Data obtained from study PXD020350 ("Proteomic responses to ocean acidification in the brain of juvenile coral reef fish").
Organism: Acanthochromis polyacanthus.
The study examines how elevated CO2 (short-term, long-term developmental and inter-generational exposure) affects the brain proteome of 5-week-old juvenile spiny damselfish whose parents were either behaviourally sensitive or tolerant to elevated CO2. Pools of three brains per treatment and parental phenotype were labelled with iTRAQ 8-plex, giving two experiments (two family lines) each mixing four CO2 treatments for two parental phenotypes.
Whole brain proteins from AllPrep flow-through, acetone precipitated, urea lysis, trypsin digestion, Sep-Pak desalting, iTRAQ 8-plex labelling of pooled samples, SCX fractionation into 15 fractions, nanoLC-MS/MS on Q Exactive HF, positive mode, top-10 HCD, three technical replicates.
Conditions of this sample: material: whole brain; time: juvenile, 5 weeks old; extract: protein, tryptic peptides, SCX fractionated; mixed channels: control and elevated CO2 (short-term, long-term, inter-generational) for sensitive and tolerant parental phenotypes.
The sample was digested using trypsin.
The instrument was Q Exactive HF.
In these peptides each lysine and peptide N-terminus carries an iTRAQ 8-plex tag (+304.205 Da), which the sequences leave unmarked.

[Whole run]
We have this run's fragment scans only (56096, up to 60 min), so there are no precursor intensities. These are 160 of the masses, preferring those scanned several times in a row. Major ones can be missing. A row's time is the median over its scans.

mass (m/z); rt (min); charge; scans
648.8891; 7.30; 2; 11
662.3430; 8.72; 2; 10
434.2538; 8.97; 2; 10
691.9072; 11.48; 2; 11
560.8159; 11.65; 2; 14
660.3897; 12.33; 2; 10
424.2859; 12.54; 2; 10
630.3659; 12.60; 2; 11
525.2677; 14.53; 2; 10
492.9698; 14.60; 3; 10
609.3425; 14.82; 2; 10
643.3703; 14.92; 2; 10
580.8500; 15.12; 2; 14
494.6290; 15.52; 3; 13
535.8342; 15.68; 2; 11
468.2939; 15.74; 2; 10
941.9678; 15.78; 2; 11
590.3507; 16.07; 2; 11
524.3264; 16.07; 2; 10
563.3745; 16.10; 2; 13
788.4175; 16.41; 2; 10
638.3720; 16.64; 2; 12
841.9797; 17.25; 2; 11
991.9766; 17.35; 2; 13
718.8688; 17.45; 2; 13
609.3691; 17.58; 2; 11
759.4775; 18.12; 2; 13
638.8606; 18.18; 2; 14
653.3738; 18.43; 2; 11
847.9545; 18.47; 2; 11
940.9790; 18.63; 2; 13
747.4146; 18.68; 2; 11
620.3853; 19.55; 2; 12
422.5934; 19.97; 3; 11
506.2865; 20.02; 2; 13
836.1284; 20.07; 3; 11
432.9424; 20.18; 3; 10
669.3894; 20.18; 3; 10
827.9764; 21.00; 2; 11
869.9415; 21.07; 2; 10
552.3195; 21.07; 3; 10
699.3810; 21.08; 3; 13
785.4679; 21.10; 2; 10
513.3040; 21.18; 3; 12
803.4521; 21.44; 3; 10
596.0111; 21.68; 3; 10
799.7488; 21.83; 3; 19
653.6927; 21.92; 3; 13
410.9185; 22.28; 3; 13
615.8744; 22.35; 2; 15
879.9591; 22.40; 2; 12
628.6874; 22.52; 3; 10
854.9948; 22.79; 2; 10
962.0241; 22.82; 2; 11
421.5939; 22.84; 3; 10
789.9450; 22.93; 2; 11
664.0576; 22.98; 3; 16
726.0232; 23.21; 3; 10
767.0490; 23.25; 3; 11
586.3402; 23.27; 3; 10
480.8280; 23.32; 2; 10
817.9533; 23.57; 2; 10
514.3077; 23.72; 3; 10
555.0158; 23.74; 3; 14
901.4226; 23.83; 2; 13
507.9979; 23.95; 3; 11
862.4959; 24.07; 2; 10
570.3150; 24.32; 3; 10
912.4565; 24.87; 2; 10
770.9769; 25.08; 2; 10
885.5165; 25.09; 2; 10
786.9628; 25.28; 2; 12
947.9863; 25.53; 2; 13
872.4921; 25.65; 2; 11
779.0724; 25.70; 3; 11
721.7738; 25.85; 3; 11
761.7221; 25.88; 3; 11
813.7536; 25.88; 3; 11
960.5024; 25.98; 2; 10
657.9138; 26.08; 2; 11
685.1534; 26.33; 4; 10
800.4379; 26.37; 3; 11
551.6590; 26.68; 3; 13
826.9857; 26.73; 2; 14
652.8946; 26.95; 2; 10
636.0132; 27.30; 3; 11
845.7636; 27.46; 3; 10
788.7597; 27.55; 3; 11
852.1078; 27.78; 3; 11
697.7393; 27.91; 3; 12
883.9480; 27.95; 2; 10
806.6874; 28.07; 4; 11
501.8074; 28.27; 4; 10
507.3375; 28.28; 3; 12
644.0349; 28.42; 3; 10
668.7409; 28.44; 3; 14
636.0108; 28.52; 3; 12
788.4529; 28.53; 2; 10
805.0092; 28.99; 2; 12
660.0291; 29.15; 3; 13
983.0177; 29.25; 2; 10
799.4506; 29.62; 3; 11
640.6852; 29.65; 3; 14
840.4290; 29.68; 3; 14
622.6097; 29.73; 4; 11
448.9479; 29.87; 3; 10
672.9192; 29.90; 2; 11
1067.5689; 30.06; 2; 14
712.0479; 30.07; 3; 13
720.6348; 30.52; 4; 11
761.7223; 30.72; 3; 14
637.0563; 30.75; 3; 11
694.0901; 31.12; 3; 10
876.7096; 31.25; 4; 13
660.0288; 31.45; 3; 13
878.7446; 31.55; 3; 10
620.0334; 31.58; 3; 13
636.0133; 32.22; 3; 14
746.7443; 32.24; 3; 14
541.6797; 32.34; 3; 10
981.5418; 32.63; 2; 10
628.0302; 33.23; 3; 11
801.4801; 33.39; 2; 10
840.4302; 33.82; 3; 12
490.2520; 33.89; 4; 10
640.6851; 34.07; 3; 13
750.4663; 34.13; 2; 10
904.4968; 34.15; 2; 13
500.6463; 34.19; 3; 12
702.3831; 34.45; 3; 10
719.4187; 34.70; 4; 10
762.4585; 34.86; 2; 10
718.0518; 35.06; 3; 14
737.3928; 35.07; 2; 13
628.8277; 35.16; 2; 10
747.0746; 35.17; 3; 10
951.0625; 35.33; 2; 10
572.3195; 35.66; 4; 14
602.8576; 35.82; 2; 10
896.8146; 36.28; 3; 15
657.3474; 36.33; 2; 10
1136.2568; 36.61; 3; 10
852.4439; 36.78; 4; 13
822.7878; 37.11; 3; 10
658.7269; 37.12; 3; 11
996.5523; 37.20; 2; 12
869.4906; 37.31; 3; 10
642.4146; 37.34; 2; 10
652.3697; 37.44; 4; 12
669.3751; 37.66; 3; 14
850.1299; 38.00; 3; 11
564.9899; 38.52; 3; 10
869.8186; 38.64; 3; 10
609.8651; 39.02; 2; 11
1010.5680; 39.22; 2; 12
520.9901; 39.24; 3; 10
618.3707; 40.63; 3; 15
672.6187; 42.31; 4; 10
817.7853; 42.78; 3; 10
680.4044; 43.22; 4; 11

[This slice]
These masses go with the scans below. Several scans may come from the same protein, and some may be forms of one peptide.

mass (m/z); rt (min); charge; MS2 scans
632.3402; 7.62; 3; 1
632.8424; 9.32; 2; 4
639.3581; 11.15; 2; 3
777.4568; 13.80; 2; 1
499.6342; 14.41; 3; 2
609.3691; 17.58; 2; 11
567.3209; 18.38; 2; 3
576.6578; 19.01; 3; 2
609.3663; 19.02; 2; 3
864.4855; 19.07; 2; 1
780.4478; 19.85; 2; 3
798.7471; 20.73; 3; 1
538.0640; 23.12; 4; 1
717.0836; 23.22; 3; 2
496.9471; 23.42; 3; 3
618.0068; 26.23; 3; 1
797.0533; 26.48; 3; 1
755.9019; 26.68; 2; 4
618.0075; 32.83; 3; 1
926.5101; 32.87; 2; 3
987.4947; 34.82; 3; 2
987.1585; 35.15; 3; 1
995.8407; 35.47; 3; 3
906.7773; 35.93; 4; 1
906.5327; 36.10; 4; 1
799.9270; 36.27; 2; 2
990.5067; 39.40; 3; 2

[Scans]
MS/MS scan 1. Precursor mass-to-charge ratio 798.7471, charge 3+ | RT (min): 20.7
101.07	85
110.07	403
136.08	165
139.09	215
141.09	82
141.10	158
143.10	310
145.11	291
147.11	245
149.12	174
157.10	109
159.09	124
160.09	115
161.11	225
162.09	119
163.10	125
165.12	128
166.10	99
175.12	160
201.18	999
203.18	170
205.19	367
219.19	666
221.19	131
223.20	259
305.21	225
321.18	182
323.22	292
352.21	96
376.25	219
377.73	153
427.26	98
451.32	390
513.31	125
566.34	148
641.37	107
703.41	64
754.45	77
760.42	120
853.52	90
Sequences that fit:
1) AHQLVMEGYNWGHDK with an M+1 precursor [0.98]
Matched peaks:
101.07: imm. Q
110.07: imm. H
136.08: imm. Y
159.09: imm. W
305.21: cleaved tag
321.18: b3++
352.21: y3++
376.25: b1+
377.73: b4++
427.26: b5++
451.32: y1+
513.31: b2+
566.34: y2+
641.37: b3+
703.41: y3+
754.45: b4+
760.42: y4+
853.52: b5+

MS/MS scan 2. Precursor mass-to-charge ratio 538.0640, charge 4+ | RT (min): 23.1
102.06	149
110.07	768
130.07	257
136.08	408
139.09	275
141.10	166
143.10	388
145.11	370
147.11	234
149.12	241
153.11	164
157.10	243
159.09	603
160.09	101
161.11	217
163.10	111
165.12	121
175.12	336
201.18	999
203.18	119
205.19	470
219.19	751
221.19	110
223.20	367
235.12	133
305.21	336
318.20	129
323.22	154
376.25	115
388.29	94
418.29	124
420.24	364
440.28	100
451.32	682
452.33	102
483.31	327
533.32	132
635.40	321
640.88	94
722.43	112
Sequences that fit:
1) DLKWEFSPSK [0.99]
Matched peaks:
102.06: imm. E
159.09: imm. W
305.21: cleaved tag
318.20: y3++
420.24: b1+
451.32: y1+
483.31: b3++
533.32: b2+
635.40: y3+
640.88: b5++
722.43: y4+

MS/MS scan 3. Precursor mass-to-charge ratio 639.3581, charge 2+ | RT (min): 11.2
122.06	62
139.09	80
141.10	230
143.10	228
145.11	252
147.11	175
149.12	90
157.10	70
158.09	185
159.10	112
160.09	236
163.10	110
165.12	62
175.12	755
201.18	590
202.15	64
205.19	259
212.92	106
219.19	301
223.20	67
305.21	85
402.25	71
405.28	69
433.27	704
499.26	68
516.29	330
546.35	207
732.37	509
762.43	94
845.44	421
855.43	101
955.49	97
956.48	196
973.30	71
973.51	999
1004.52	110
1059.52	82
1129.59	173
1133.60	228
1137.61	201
Sequences that fit:
1) QLSENQVR [0.99]
Matched peaks:
158.09: y1-NH3+
175.12: y1+
402.25: y3+
405.28: a1+
433.27: b1+
499.26: y4-NH3+
516.29: y4+
546.35: b2+
732.37: y6+
762.43: b4+
845.44: y7+
1004.52: b6+

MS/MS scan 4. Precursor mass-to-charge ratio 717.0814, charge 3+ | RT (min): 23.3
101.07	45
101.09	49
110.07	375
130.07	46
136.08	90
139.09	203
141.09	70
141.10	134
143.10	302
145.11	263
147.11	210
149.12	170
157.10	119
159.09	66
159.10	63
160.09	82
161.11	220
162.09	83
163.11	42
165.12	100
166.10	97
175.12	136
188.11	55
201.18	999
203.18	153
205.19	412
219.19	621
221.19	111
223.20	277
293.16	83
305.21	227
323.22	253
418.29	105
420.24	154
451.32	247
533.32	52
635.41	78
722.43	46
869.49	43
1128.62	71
Same neutral mass as scan 2, at another charge and at about the same time. Shared peaks include that scan's b1+, b2+, y1+, y3+ and y4+.
Sequences that fit:
1) DLKWEFSPSK [0.90]
Matched peaks:
159.09: imm. W
305.21: cleaved tag
420.24: b1+
451.32: y1+
533.32: b2+
635.41: y3+
722.43: y4+
869.49: y5+

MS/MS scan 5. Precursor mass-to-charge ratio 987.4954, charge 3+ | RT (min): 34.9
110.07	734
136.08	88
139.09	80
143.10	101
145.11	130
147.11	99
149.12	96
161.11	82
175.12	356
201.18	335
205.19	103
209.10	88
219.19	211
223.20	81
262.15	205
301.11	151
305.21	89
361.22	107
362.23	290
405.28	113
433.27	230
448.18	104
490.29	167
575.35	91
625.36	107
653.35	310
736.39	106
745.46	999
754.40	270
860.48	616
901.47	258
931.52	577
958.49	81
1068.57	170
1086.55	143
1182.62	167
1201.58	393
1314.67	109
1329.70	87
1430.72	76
Sequences that fit:
1) GAGYTFGQDISETFNHAN(deam)GLTLVSR [0.99]
Matched peaks:
110.07: imm. H
136.08: imm. Y
175.12: y1+
209.10: int(HA)
262.15: y2+
301.11: int(GQD)
361.22: y3+
362.23: b1+
405.28: a2+
433.27: b2+
448.18: int(FGQD)
490.29: b3+
575.35: y5+
625.36: a4+
653.35: b4+
736.39: b5-H2O+
745.46: y7+
754.40: b5+
860.48: y8+
901.47: b6+
931.52: y9+
958.49: b7+
1068.57: y10+
1086.55: b8+
1182.62: y11+
1201.58: b9+
1314.67: b10+
1329.70: y12+
1430.72: y13+

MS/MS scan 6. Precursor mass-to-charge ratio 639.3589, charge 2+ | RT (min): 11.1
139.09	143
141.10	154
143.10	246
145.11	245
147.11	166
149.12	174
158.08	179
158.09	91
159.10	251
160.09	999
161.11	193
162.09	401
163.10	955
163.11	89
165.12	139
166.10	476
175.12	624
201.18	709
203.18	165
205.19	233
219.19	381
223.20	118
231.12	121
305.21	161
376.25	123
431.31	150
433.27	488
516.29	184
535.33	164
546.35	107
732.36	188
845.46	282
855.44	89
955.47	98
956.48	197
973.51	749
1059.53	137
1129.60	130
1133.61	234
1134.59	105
Same precursor as scan 3 and at about the same time. The peaks in common include scan 3's b1+, b2+, y1+, y4+, y6+ and y7+.
Sequences that fit:
1) QLSENQVR [0.99]
Matched peaks:
158.09: y1-NH3+
175.12: y1+
305.21: cleaved tag
433.27: b1+
516.29: y4+
546.35: b2+
732.36: y6+
845.46: y7+

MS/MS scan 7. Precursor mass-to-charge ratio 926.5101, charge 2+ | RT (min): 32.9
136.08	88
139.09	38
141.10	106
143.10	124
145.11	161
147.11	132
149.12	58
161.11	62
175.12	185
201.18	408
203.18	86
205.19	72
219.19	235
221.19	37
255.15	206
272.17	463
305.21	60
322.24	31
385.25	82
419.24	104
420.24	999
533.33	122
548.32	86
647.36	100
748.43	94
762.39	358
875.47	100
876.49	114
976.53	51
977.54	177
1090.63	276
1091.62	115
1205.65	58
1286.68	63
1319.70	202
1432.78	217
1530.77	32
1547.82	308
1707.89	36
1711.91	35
Sequences that fit:
1) DINDLTQSIYIPR [0.50]
2) DINDITQSIYIPR [0.50]
Matched peaks under the best match:
136.08: imm. Y
175.12: y1+
255.15: y2-NH3+
272.17: y2+
305.21: cleaved tag
385.25: y3+
420.24: b1+
533.33: b2+
548.32: y4+
647.36: b3+
748.43: y6+
762.39: b4+
875.47: b5+
876.49: y7+
976.53: b6+
977.54: y8+
1090.63: y9+
1205.65: y10+
1286.68: b9-H2O+
1319.70: y11+
1432.78: y12+

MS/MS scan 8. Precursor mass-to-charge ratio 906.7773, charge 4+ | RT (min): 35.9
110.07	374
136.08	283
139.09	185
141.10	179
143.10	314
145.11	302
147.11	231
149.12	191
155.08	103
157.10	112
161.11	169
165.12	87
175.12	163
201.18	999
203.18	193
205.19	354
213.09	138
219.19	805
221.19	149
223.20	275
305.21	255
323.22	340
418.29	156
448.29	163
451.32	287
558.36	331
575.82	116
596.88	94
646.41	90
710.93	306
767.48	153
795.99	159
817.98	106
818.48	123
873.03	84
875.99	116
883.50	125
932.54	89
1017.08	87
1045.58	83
Sequences that fit:
1) TGKPLSVELGPGIMGSIFDGIQRPLK with an M+1 precursor [0.90]
Matched peaks:
305.21: cleaved tag
448.29: b3++
451.32: y1+
558.36: y7++
596.88: b6++
646.41: b7++
710.93: b8++
767.48: b9++
795.99: b10++
817.98: y12++
818.48: y12++ M+1
873.03: b12++
883.50: y13++
1017.08: y16++
1045.58: y17++

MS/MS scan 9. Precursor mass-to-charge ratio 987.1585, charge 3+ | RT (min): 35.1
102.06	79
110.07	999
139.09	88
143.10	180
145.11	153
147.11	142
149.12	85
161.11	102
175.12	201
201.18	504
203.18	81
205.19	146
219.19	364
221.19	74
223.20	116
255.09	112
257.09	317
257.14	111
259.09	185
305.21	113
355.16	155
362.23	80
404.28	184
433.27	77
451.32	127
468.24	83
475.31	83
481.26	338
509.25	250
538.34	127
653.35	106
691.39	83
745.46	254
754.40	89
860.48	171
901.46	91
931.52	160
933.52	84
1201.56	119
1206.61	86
Compared with scan 5, this peptide measures about 1.01 Da lighter. Shared peaks include scan 5's b1+, b2+, b4+, b5+, b6+, b9+, y1+ and y7+.
Sequences that fit:
1) GAGYTFGQDISETFNHANGLTLVSR [0.90]
Matched peaks:
102.06: imm. E
110.07: imm. H
175.12: y1+
305.21: cleaved tag
362.23: b1+
433.27: b2+
653.35: b4+
745.46: y7+
754.40: b5+
901.46: b6+
1201.56: b9+

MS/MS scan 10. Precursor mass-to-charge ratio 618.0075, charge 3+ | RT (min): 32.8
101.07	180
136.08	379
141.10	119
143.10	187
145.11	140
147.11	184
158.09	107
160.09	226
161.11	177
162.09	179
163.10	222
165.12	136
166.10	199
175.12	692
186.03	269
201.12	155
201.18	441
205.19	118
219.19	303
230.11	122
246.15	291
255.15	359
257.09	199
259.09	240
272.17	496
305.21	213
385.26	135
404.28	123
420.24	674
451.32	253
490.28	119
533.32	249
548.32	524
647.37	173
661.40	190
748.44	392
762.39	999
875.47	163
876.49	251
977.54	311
Sequences that fit:
1) DINDLTQSIYIPR [0.50]
2) DINDITQSIYIPR [0.50]
Matched peaks under the best match:
101.07: imm. Q
136.08: imm. Y
158.09: y1-NH3+
175.12: y1+
201.12: int(SI)
230.11: int(TQ)
255.15: y2-NH3+
272.17: y2+
305.21: cleaved tag
385.26: y3+
420.24: b1+
533.32: b2+
548.32: y4+
647.37: b3+
661.40: y5+
748.44: y6+
762.39: b4+
875.47: b5+
876.49: y7+
977.54: y8+

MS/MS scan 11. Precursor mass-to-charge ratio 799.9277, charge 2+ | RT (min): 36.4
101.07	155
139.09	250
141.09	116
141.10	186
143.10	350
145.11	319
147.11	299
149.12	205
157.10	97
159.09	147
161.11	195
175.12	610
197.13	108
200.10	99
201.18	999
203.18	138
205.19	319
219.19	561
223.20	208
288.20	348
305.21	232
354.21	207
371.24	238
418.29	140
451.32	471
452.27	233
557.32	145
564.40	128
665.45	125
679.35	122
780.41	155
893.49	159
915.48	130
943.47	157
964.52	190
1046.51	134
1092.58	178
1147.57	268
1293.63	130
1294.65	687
Sequences that fit:
1) FTMMQVWPVR [0.99]
Matched peaks:
101.07: imm. Q
159.09: imm. W
175.12: y1+
305.21: cleaved tag
354.21: y3-NH3+
371.24: y3+
452.27: b1+
557.32: y4+
915.48: y7+
943.47: b5+
1046.51: y8+
1147.57: y9+

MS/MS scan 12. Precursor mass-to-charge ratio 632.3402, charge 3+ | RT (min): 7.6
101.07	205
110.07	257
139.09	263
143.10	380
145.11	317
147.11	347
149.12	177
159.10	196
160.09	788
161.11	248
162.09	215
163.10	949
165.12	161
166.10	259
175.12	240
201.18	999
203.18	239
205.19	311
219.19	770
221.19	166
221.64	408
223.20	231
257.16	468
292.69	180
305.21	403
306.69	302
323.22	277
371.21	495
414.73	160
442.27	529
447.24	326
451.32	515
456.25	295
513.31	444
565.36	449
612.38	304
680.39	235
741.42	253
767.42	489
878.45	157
Sequences that fit:
1) HAVESTAQSDNK [0.99]
Matched peaks:
101.07: imm. Q
110.07: imm. H
221.64: b1++
257.16: b2++
305.21: cleaved tag
306.69: b3++
371.21: b4++
414.73: b5++
442.27: b1+
451.32: y1+
456.25: b6-H2O++
513.31: b2+
565.36: y2+
612.38: b3+
680.39: y3+
741.42: b4+
767.42: y4+
878.45: y5-NH3+

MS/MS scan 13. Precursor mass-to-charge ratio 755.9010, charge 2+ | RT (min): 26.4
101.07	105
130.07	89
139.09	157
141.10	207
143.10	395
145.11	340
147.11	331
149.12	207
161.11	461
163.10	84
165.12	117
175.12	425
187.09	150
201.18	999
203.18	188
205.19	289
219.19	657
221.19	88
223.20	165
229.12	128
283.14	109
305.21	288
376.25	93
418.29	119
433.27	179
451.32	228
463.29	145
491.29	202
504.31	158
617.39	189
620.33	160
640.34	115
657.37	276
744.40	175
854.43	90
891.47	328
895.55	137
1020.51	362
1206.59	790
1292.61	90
Sequences that fit:
1) WEFSPGQSLR [0.99]
Matched peaks:
101.07: imm. Q
175.12: y1+
283.14: int(PGQ)
305.21: cleaved tag
463.29: a1+
491.29: b1+
620.33: b2+
640.34: y6-NH3+
657.37: y6+
744.40: y7+
854.43: b4+
891.47: y8+
1020.51: y9+

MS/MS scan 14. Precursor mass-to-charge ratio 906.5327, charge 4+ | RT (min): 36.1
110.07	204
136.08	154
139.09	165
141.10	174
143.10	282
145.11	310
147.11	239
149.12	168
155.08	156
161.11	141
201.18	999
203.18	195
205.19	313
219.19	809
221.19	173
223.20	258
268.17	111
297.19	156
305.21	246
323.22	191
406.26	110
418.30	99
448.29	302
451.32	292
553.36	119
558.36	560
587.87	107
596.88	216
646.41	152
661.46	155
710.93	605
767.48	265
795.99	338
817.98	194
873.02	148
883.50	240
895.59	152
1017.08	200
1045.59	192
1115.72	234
Sequences that fit:
1) TGKPLSVELGPGIMGSIFDGIQRPLK [0.99]
Matched peaks:
155.08: int(GP)
268.17: int(LGP)
305.21: cleaved tag
406.26: b1+
448.29: b3++
451.32: y1+
553.36: b5++
558.36: y7++
587.87: b6-H2O++
596.88: b6++
646.41: b7++
661.46: y3+
710.93: b8++
767.48: b9++
795.99: b10++
817.98: y12++
873.02: b12++
883.50: y13++
895.59: b3+
1017.08: y16++
1045.59: y17++
1115.72: y7+

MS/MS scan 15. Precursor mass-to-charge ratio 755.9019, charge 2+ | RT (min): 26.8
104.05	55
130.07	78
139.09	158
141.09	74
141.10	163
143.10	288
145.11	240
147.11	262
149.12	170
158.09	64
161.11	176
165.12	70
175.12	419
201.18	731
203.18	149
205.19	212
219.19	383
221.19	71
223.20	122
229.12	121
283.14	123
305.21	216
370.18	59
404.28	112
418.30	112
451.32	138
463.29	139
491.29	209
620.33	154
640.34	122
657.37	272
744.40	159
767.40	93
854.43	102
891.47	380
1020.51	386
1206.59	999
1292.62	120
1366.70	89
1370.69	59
Same precursor as scan 13 and at about the same time. Recurring here: scan 13's b1+, b2+, b4+, y1+, y6+, y7+, y8+ and y9+.
Sequences that fit:
1) WEFSPGQSLR [0.99]
Matched peaks:
158.09: y1-NH3+
175.12: y1+
283.14: int(PGQ)
305.21: cleaved tag
463.29: a1+
491.29: b1+
620.33: b2+
640.34: y6-NH3+
657.37: y6+
744.40: y7+
767.40: b3+
854.43: b4+
891.47: y8+
1020.51: y9+

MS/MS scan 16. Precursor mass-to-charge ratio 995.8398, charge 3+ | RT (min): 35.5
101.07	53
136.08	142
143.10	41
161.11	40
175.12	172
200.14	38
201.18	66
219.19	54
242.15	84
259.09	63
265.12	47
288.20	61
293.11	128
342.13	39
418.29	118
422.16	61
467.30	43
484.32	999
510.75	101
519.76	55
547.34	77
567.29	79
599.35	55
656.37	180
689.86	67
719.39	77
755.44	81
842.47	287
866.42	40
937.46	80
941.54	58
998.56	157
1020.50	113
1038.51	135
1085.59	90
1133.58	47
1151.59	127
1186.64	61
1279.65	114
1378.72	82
Sequences that fit:
1) LEGDM(ox)ATIQVYEETSGVSVGDPVLR [0.99]
Matched peaks:
101.07: imm. Q
136.08: imm. Y
175.12: y1+
242.15: int(IQ)
259.09: int(EE)
265.12: int(YE-CO)
288.20: y2+
293.11: int(YE)
418.29: b1+
422.16: int(YEE)
467.30: y4-NH3+
484.32: y4+
547.34: b2+
599.35: y5+
656.37: y6+
719.39: b4+
755.44: y7+
842.47: y8+
866.42: b5+
937.46: b6+
941.54: y9+
998.56: y10+
1020.50: b7-H2O+
1038.51: b7+
1085.59: y11+
1133.58: b8-H2O+
1151.59: b8+
1186.64: y12+
1279.65: b9+
1378.72: b10+

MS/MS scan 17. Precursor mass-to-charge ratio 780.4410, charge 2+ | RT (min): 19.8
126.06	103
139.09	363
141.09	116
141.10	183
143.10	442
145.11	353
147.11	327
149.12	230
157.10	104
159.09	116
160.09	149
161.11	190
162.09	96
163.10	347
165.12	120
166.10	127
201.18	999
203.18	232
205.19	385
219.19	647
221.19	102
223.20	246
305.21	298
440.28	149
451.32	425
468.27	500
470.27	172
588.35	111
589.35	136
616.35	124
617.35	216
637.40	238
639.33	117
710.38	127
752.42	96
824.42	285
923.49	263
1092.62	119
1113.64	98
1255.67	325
Sequences that fit:
1) YGNANVWK [0.99]
Matched peaks:
159.09: imm. W
305.21: cleaved tag
440.28: a1+
451.32: y1+
468.27: b1+
637.40: y2+
639.33: b3+
710.38: b4+
824.42: b5+
923.49: b6+
1092.62: y7+

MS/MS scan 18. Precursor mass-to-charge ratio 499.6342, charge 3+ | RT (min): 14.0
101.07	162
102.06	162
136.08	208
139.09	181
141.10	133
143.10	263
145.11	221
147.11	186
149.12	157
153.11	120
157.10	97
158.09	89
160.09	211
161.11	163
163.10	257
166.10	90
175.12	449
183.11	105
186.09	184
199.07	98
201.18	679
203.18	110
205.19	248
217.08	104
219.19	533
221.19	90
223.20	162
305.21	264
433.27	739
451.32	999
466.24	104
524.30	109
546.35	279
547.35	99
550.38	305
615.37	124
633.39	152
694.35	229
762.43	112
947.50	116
Sequences that fit:
1) QLSEGQVK [0.99]
Matched peaks:
101.07: imm. Q
102.06: imm. E
305.21: cleaved tag
433.27: b1+
451.32: y1+
524.30: y7-NH3++
546.35: b2+
550.38: y2+
615.37: b3-H2O+
633.39: b3+
762.43: b4+
947.50: b6+

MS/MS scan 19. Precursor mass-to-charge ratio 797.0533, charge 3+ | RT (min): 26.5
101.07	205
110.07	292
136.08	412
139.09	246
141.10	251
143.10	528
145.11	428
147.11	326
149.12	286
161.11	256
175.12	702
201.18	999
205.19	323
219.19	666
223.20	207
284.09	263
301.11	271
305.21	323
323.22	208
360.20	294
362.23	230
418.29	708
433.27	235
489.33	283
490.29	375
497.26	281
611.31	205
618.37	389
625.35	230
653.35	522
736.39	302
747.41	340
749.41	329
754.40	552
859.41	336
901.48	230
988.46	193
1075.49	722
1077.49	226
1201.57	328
Sequences that fit:
1) GAGYTFGQDISETFNHANR [0.99]
Matched peaks:
101.07: imm. Q
110.07: imm. H
136.08: imm. Y
175.12: y1+
301.11: int(GQD)
305.21: cleaved tag
360.20: y3+
362.23: b1+
433.27: b2+
490.29: b3+
497.26: y4+
611.31: y5+
653.35: b4+
736.39: b5-H2O+
754.40: b5+
859.41: y7+
901.48: b6+
988.46: y8+
1075.49: y9+
1201.57: b9+

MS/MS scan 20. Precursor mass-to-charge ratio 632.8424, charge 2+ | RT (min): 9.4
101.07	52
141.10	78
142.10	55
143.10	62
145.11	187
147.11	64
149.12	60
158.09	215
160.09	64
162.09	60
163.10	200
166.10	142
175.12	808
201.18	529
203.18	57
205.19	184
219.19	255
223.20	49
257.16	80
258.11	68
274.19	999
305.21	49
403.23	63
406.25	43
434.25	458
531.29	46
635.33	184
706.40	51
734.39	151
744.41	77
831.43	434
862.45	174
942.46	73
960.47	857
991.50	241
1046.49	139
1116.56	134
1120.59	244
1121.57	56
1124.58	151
Sequences that fit:
1) ESNVQEVR [0.99]
Matched peaks:
101.07: imm. Q
158.09: y1-NH3+
175.12: y1+
257.16: y2-NH3+
258.11: int(QE)
274.19: y2+
403.23: y3+
406.25: a1+
434.25: b1+
531.29: y4+
635.33: b3+
706.40: a4+
734.39: b4+
744.41: y6+
831.43: y7+
862.45: b5+
991.50: b6+

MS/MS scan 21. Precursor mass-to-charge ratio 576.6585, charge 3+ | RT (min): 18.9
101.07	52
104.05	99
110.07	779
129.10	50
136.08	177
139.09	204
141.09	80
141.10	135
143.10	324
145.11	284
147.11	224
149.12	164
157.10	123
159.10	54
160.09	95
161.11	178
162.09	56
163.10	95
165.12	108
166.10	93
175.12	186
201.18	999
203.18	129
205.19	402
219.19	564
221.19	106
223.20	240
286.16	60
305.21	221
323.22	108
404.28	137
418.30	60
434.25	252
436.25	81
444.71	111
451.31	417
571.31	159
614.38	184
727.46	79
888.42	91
Sequences that fit:
1) EHMGEILYK [0.99]
Matched peaks:
104.05: imm. M
110.07: imm. H
136.08: imm. Y
286.16: b2++
305.21: cleaved tag
434.25: b1+
444.71: b5++
451.31: y1+
571.31: b2+
614.38: y2+
727.46: y3+
888.42: b5+

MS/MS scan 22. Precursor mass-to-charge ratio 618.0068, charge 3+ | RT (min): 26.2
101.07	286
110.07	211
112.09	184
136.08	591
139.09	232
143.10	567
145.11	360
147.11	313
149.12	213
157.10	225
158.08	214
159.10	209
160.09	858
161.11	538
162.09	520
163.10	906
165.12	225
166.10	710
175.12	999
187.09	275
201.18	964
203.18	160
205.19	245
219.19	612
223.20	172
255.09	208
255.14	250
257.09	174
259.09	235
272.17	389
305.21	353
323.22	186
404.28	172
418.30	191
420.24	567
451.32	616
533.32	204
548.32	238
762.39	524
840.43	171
Sequences that fit:
1) DINDLTQSIYIPR [0.50]
2) DINDITQSIYIPR [0.50]
Matched peaks under the best match:
101.07: imm. Q
112.09: imm. R-NH3
136.08: imm. Y
175.12: y1+
255.14: y2-NH3+
272.17: y2+
420.24: b1+
533.32: b2+
548.32: y4+
762.39: b4+

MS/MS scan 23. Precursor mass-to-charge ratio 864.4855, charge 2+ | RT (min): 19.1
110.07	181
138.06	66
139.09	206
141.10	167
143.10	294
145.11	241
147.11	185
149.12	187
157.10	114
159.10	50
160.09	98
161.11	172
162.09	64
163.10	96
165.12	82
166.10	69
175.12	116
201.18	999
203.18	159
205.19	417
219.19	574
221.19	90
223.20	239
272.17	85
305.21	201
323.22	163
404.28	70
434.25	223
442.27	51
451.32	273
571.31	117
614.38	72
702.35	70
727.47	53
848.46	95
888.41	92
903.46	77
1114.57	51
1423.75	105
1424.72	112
The same neutral mass as scan 21, at another charge and at about the same time. Shared peaks include scan 21's b1+, b2+, b5+, y1+, y2+ and y3+.
Sequences that fit:
1) EHMGEILYK [0.99]
Matched peaks:
110.07: imm. H
305.21: cleaved tag
434.25: b1+
451.32: y1+
571.31: b2+
614.38: y2+
702.35: b3+
727.47: y3+
888.41: b5+
1114.57: b7+

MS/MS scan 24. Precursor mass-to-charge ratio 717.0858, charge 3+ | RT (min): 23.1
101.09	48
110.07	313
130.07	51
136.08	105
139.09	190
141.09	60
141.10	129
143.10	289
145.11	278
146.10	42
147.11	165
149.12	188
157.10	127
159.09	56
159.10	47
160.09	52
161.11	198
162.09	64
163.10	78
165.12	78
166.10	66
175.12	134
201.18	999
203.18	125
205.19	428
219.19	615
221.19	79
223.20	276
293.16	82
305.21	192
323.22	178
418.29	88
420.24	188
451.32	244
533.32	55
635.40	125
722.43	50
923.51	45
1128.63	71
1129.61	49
The same neutral mass as scan 2, at another charge and at about the same time. The peaks in common include that scan's b1+, b2+, y1+, y3+ and y4+.
Sequences that fit:
1) DLKWEFSPSK [0.90]
Matched peaks:
159.09: imm. W
305.21: cleaved tag
420.24: b1+
451.32: y1+
533.32: b2+
635.40: y3+
722.43: y4+

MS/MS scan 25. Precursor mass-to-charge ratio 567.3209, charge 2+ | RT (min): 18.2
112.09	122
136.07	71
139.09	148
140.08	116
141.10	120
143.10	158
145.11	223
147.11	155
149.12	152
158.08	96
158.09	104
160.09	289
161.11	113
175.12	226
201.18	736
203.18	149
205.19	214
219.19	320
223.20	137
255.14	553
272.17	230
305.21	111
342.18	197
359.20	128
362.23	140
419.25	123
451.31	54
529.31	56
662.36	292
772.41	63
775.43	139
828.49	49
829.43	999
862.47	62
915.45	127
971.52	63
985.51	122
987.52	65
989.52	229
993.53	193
Sequences that fit:
1) GGWGISPR [0.99]
Matched peaks:
112.09: imm. R-NH3
158.09: y1-NH3+
175.12: y1+
255.14: y2-NH3+
272.17: y2+
342.18: y3-NH3+
359.20: y3+
362.23: b1+
419.25: b2+
529.31: y5+
662.36: b4+
772.41: y7+
775.43: b5+
862.47: b6+

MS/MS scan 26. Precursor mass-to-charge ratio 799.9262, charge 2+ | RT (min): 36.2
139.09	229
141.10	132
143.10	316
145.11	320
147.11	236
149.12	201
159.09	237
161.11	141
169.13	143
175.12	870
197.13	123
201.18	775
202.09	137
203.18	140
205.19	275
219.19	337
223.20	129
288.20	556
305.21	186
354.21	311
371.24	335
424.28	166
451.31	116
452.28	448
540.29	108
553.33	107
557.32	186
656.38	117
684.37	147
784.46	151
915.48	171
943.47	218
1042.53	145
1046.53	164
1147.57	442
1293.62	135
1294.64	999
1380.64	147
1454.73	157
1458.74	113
Same precursor as scan 11 and at about the same time. Recurring here: scan 11's b1+, b5+, y1+, y3+, y4+, y7+, y8+ and y9+.
Sequences that fit:
1) FTMMQVWPVR [0.99]
Matched peaks:
159.09: imm. W
169.13: int(PV-CO)
175.12: y1+
197.13: int(PV)
354.21: y3-NH3+
371.24: y3+
424.28: a1+
452.28: b1+
540.29: y4-NH3+
553.33: b2+
557.32: y4+
656.38: y5+
684.37: b3+
784.46: y6+
915.48: y7+
943.47: b5+
1042.53: b6+
1046.53: y8+
1147.57: y9+

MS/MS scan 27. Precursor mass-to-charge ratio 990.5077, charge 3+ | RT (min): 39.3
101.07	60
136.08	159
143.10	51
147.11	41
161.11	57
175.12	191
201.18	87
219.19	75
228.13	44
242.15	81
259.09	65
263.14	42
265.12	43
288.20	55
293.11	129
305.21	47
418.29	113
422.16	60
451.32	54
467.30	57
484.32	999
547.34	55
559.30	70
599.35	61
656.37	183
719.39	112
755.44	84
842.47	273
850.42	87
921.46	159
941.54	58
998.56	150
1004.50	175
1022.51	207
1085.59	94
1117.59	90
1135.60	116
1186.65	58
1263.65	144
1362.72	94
Against scan 16, this peptide measures about 16.00 Da lighter. The peaks in common include that scan's y5+, y6+, y7+, y8+, y9+, y10+, y11+ and y12+. Shifted by that mass: that scan's b5+ to 850.42, b6+ to 921.46, b7+ to 1022.51, b8+ to 1135.60, b9+ to 1263.65.
Sequences that fit:
1) LEGDMATIQVYEETSGVSVGDPVLR [0.99]
Matched peaks:
101.07: imm. Q
136.08: imm. Y
175.12: y1+
228.13: int(QV)
242.15: int(IQ)
259.09: int(EE)
263.14: int(VY)
265.12: int(YE-CO)
288.20: y2+
293.11: int(YE)
418.29: b1+
422.16: int(YEE)
467.30: y4-NH3+
484.32: y4+
547.34: b2+
599.35: y5+
656.37: y6+
719.39: b4+
755.44: y7+
842.47: y8+
850.42: b5+
921.46: b6+
941.54: y9+
998.56: y10+
1004.50: b7-H2O+
1022.51: b7+
1085.59: y11+
1117.59: b8-H2O+
1135.60: b8+
1186.65: y12+
1263.65: b9+
1362.72: b10+

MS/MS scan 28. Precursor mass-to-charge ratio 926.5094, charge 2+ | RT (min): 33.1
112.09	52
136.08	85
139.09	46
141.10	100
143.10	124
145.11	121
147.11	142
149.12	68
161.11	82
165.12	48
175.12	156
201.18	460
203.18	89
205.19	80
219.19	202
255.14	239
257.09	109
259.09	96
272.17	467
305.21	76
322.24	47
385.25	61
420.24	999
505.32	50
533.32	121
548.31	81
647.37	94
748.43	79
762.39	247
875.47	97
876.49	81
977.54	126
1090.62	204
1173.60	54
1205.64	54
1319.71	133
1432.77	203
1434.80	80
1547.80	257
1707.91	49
Sequences that fit:
1) DINDLTQSIYIPR [0.50]
2) DINDITQSIYIPR [0.50]
Matched peaks under the best match:
112.09: imm. R-NH3
136.08: imm. Y
175.12: y1+
255.14: y2-NH3+
272.17: y2+
305.21: cleaved tag
385.25: y3+
420.24: b1+
505.32: a2+
533.32: b2+
548.31: y4+
647.37: b3+
748.43: y6+
762.39: b4+
875.47: b5+
876.49: y7+
977.54: y8+
1090.62: y9+
1173.60: b8-H2O+
1205.64: y10+
1432.77: y12+

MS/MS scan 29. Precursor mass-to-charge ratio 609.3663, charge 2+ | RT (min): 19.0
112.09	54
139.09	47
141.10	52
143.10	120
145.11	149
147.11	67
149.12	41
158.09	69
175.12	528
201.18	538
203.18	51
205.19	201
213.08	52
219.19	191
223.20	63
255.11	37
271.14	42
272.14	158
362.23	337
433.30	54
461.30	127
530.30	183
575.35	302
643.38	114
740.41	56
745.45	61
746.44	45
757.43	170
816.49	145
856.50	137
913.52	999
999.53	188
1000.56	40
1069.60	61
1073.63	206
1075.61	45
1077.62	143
Sequences that fit:
1) GVNIGALNR [0.99]
Matched peaks:
112.09: imm. R-NH3
158.09: y1-NH3+
175.12: y1+
272.14: y2-NH3+
362.23: b1+
433.30: a2+
461.30: b2+
530.30: y5+
575.35: b3+
643.38: y6+
740.41: y7-NH3+
745.45: b5+
757.43: y7+
816.49: b6+
856.50: y8+

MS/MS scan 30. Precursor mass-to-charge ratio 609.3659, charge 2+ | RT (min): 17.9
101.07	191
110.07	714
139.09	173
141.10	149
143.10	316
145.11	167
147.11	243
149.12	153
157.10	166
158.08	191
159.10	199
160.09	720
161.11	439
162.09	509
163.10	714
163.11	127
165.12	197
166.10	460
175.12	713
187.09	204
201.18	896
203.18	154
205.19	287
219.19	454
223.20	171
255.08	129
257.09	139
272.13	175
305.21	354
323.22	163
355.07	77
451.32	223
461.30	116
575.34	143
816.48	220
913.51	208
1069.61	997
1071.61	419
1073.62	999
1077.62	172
Same precursor as scan 29. The peaks in common include scan 29's b2+, b3+, b6+ and y1+.
Sequences that fit:
1) GVNIGALNR [0.90]
Matched peaks:
175.12: y1+
272.13: y2-NH3+
461.30: b2+
575.34: b3+
816.48: b6+

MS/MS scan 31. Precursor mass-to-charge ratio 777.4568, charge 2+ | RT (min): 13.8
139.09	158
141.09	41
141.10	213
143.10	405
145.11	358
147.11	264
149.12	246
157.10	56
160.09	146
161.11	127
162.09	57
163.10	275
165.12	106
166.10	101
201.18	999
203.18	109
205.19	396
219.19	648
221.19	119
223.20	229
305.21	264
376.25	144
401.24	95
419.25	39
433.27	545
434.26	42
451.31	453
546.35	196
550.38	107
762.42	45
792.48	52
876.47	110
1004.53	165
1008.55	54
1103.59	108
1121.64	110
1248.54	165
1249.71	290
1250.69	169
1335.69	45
Sequences that fit:
1) QLSENQVK [0.99]
Matched peaks:
305.21: cleaved tag
433.27: b1+
451.31: y1+
546.35: b2+
550.38: y2+
762.42: b4+
792.48: y4+
876.47: b5+
1004.53: b6+
1008.55: y6+
1103.59: b7+
1121.64: y7+

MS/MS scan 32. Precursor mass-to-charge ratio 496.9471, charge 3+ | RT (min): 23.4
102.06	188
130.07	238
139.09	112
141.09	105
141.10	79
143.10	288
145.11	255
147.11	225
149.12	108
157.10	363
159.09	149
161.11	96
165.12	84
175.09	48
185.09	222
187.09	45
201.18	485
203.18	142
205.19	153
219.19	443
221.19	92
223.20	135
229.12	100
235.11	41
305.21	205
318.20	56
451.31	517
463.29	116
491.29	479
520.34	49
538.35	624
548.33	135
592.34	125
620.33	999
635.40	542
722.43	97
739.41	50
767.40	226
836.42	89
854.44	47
Relative to scan 4, this peptide measures about 660.40 Da lighter. The peaks in common include scan 4's y1+, y3+ and y4+.
Sequences that fit:
1) WEFSPSK [0.99]
Matched peaks:
102.06: imm. E
157.10: int(SP-CO)
159.09: imm. W
185.09: int(SP)
235.11: int(FS)
305.21: cleaved tag
318.20: y3++
451.31: y1+
463.29: a1+
491.29: b1+
520.34: y2-H2O+
538.35: y2+
592.34: a2+
620.33: b2+
635.40: y3+
722.43: y4+
739.41: a3+
767.40: b3+
836.42: b4-H2O+
854.44: b4+

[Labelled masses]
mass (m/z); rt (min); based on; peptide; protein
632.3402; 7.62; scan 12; HAVESTAQSDNK; a variant or close relative of H(+)-transporting two-sector ATPase (A0A3Q1EBH5)
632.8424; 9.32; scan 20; ESNVQEVR; Serine/threonine-protein phosphatase (A0A3Q1G168)
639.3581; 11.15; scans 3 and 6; QLSENQVR; Serine/threonine-protein phosphatase (A0A3Q1G168)
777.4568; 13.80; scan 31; QLSENQVK; a variant or close relative of Serine/threonine-protein phosphatase (A0A3Q1G168)
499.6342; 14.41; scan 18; QLSEGQVK; a variant or close relative of Serine/threonine-protein phosphatase (A0A3Q1G168)
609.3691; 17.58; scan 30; GVNIGALNR; H(+)-transporting two-sector ATPase (A0A3Q1EBH5)
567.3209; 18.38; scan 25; GGWGISPR; Serine/threonine-protein phosphatase (A0A3Q1G168)
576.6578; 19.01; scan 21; EHMGEILYK; a variant or close relative of H(+)-transporting two-sector ATPase (A0A3Q1EBH5)
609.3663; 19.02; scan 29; GVNIGALNR; H(+)-transporting two-sector ATPase (A0A3Q1EBH5)
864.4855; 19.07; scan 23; EHMGEILYK; a variant or close relative of H(+)-transporting two-sector ATPase (A0A3Q1EBH5)
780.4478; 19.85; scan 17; YGNANVWK; Serine/threonine-protein phosphatase (A0A3Q1G168)
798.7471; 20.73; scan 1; AHQLVMEGYNWGHDK with an M+1 precursor; Serine/threonine-protein phosphatase (A0A3Q1G168)
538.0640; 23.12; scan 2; DLKWEFSPSK; H(+)-transporting two-sector ATPase (A0A3Q1EBH5)
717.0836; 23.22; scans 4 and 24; DLKWEFSPSK; H(+)-transporting two-sector ATPase (A0A3Q1EBH5)
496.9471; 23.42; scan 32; WEFSPSK; H(+)-transporting two-sector ATPase (A0A3Q1EBH5)
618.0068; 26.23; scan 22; DINDLTQSIYIPR (I or L uncertain); H(+)-transporting two-sector ATPase (A0A3Q1EBH5)
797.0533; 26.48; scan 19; GAGYTFGQDISETFNHANR; a variant or close relative of Serine/threonine-protein phosphatase (A0A3Q1G168)
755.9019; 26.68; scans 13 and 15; WEFSPGQSLR; a variant or close relative of H(+)-transporting two-sector ATPase (A0A3Q1EBH5)
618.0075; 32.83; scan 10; DINDLTQSIYIPR (I or L uncertain); H(+)-transporting two-sector ATPase (A0A3Q1EBH5)
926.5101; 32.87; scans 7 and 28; DINDLTQSIYIPR (I or L uncertain); H(+)-transporting two-sector ATPase (A0A3Q1EBH5)
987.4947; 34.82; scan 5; GAGYTFGQDISETFNHAN(deam)GLTLVSR; Serine/threonine-protein phosphatase (A0A3Q1G168)
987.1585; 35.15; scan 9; GAGYTFGQDISETFNHANGLTLVSR; Serine/threonine-protein phosphatase (A0A3Q1G168)
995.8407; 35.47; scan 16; LEGDM(ox)ATIQVYEETSGVSVGDPVLR; H(+)-transporting two-sector ATPase (A0A3Q1EBH5)
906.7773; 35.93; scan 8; TGKPLSVELGPGIMGSIFDGIQRPLK with an M+1 precursor; H(+)-transporting two-sector ATPase (A0A3Q1EBH5)
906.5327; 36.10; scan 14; TGKPLSVELGPGIMGSIFDGIQRPLK; H(+)-transporting two-sector ATPase (A0A3Q1EBH5)
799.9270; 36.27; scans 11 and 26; FTMMQVWPVR; a variant or close relative of H(+)-transporting two-sector ATPase (A0A3Q1EBH5)
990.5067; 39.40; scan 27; LEGDMATIQVYEETSGVSVGDPVLR; H(+)-transporting two-sector ATPase (A0A3Q1EBH5)

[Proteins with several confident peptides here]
- Scans 1, 3, 5, 6, 9, 17, 18, 19, 20, 25 and 31: 9 peptides of Serine/threonine-protein phosphatase (A0A3Q1G168) or of its close relatives.
- Scans 2, 4, 7, 8, 10, 11, 12, 13, 14, 15, 16, 21, 22, 23, 24, 26, 27, 28, 29, 30 and 32: 10 peptides of H(+)-transporting two-sector ATPase (A0A3Q1EBH5) or of its close relatives.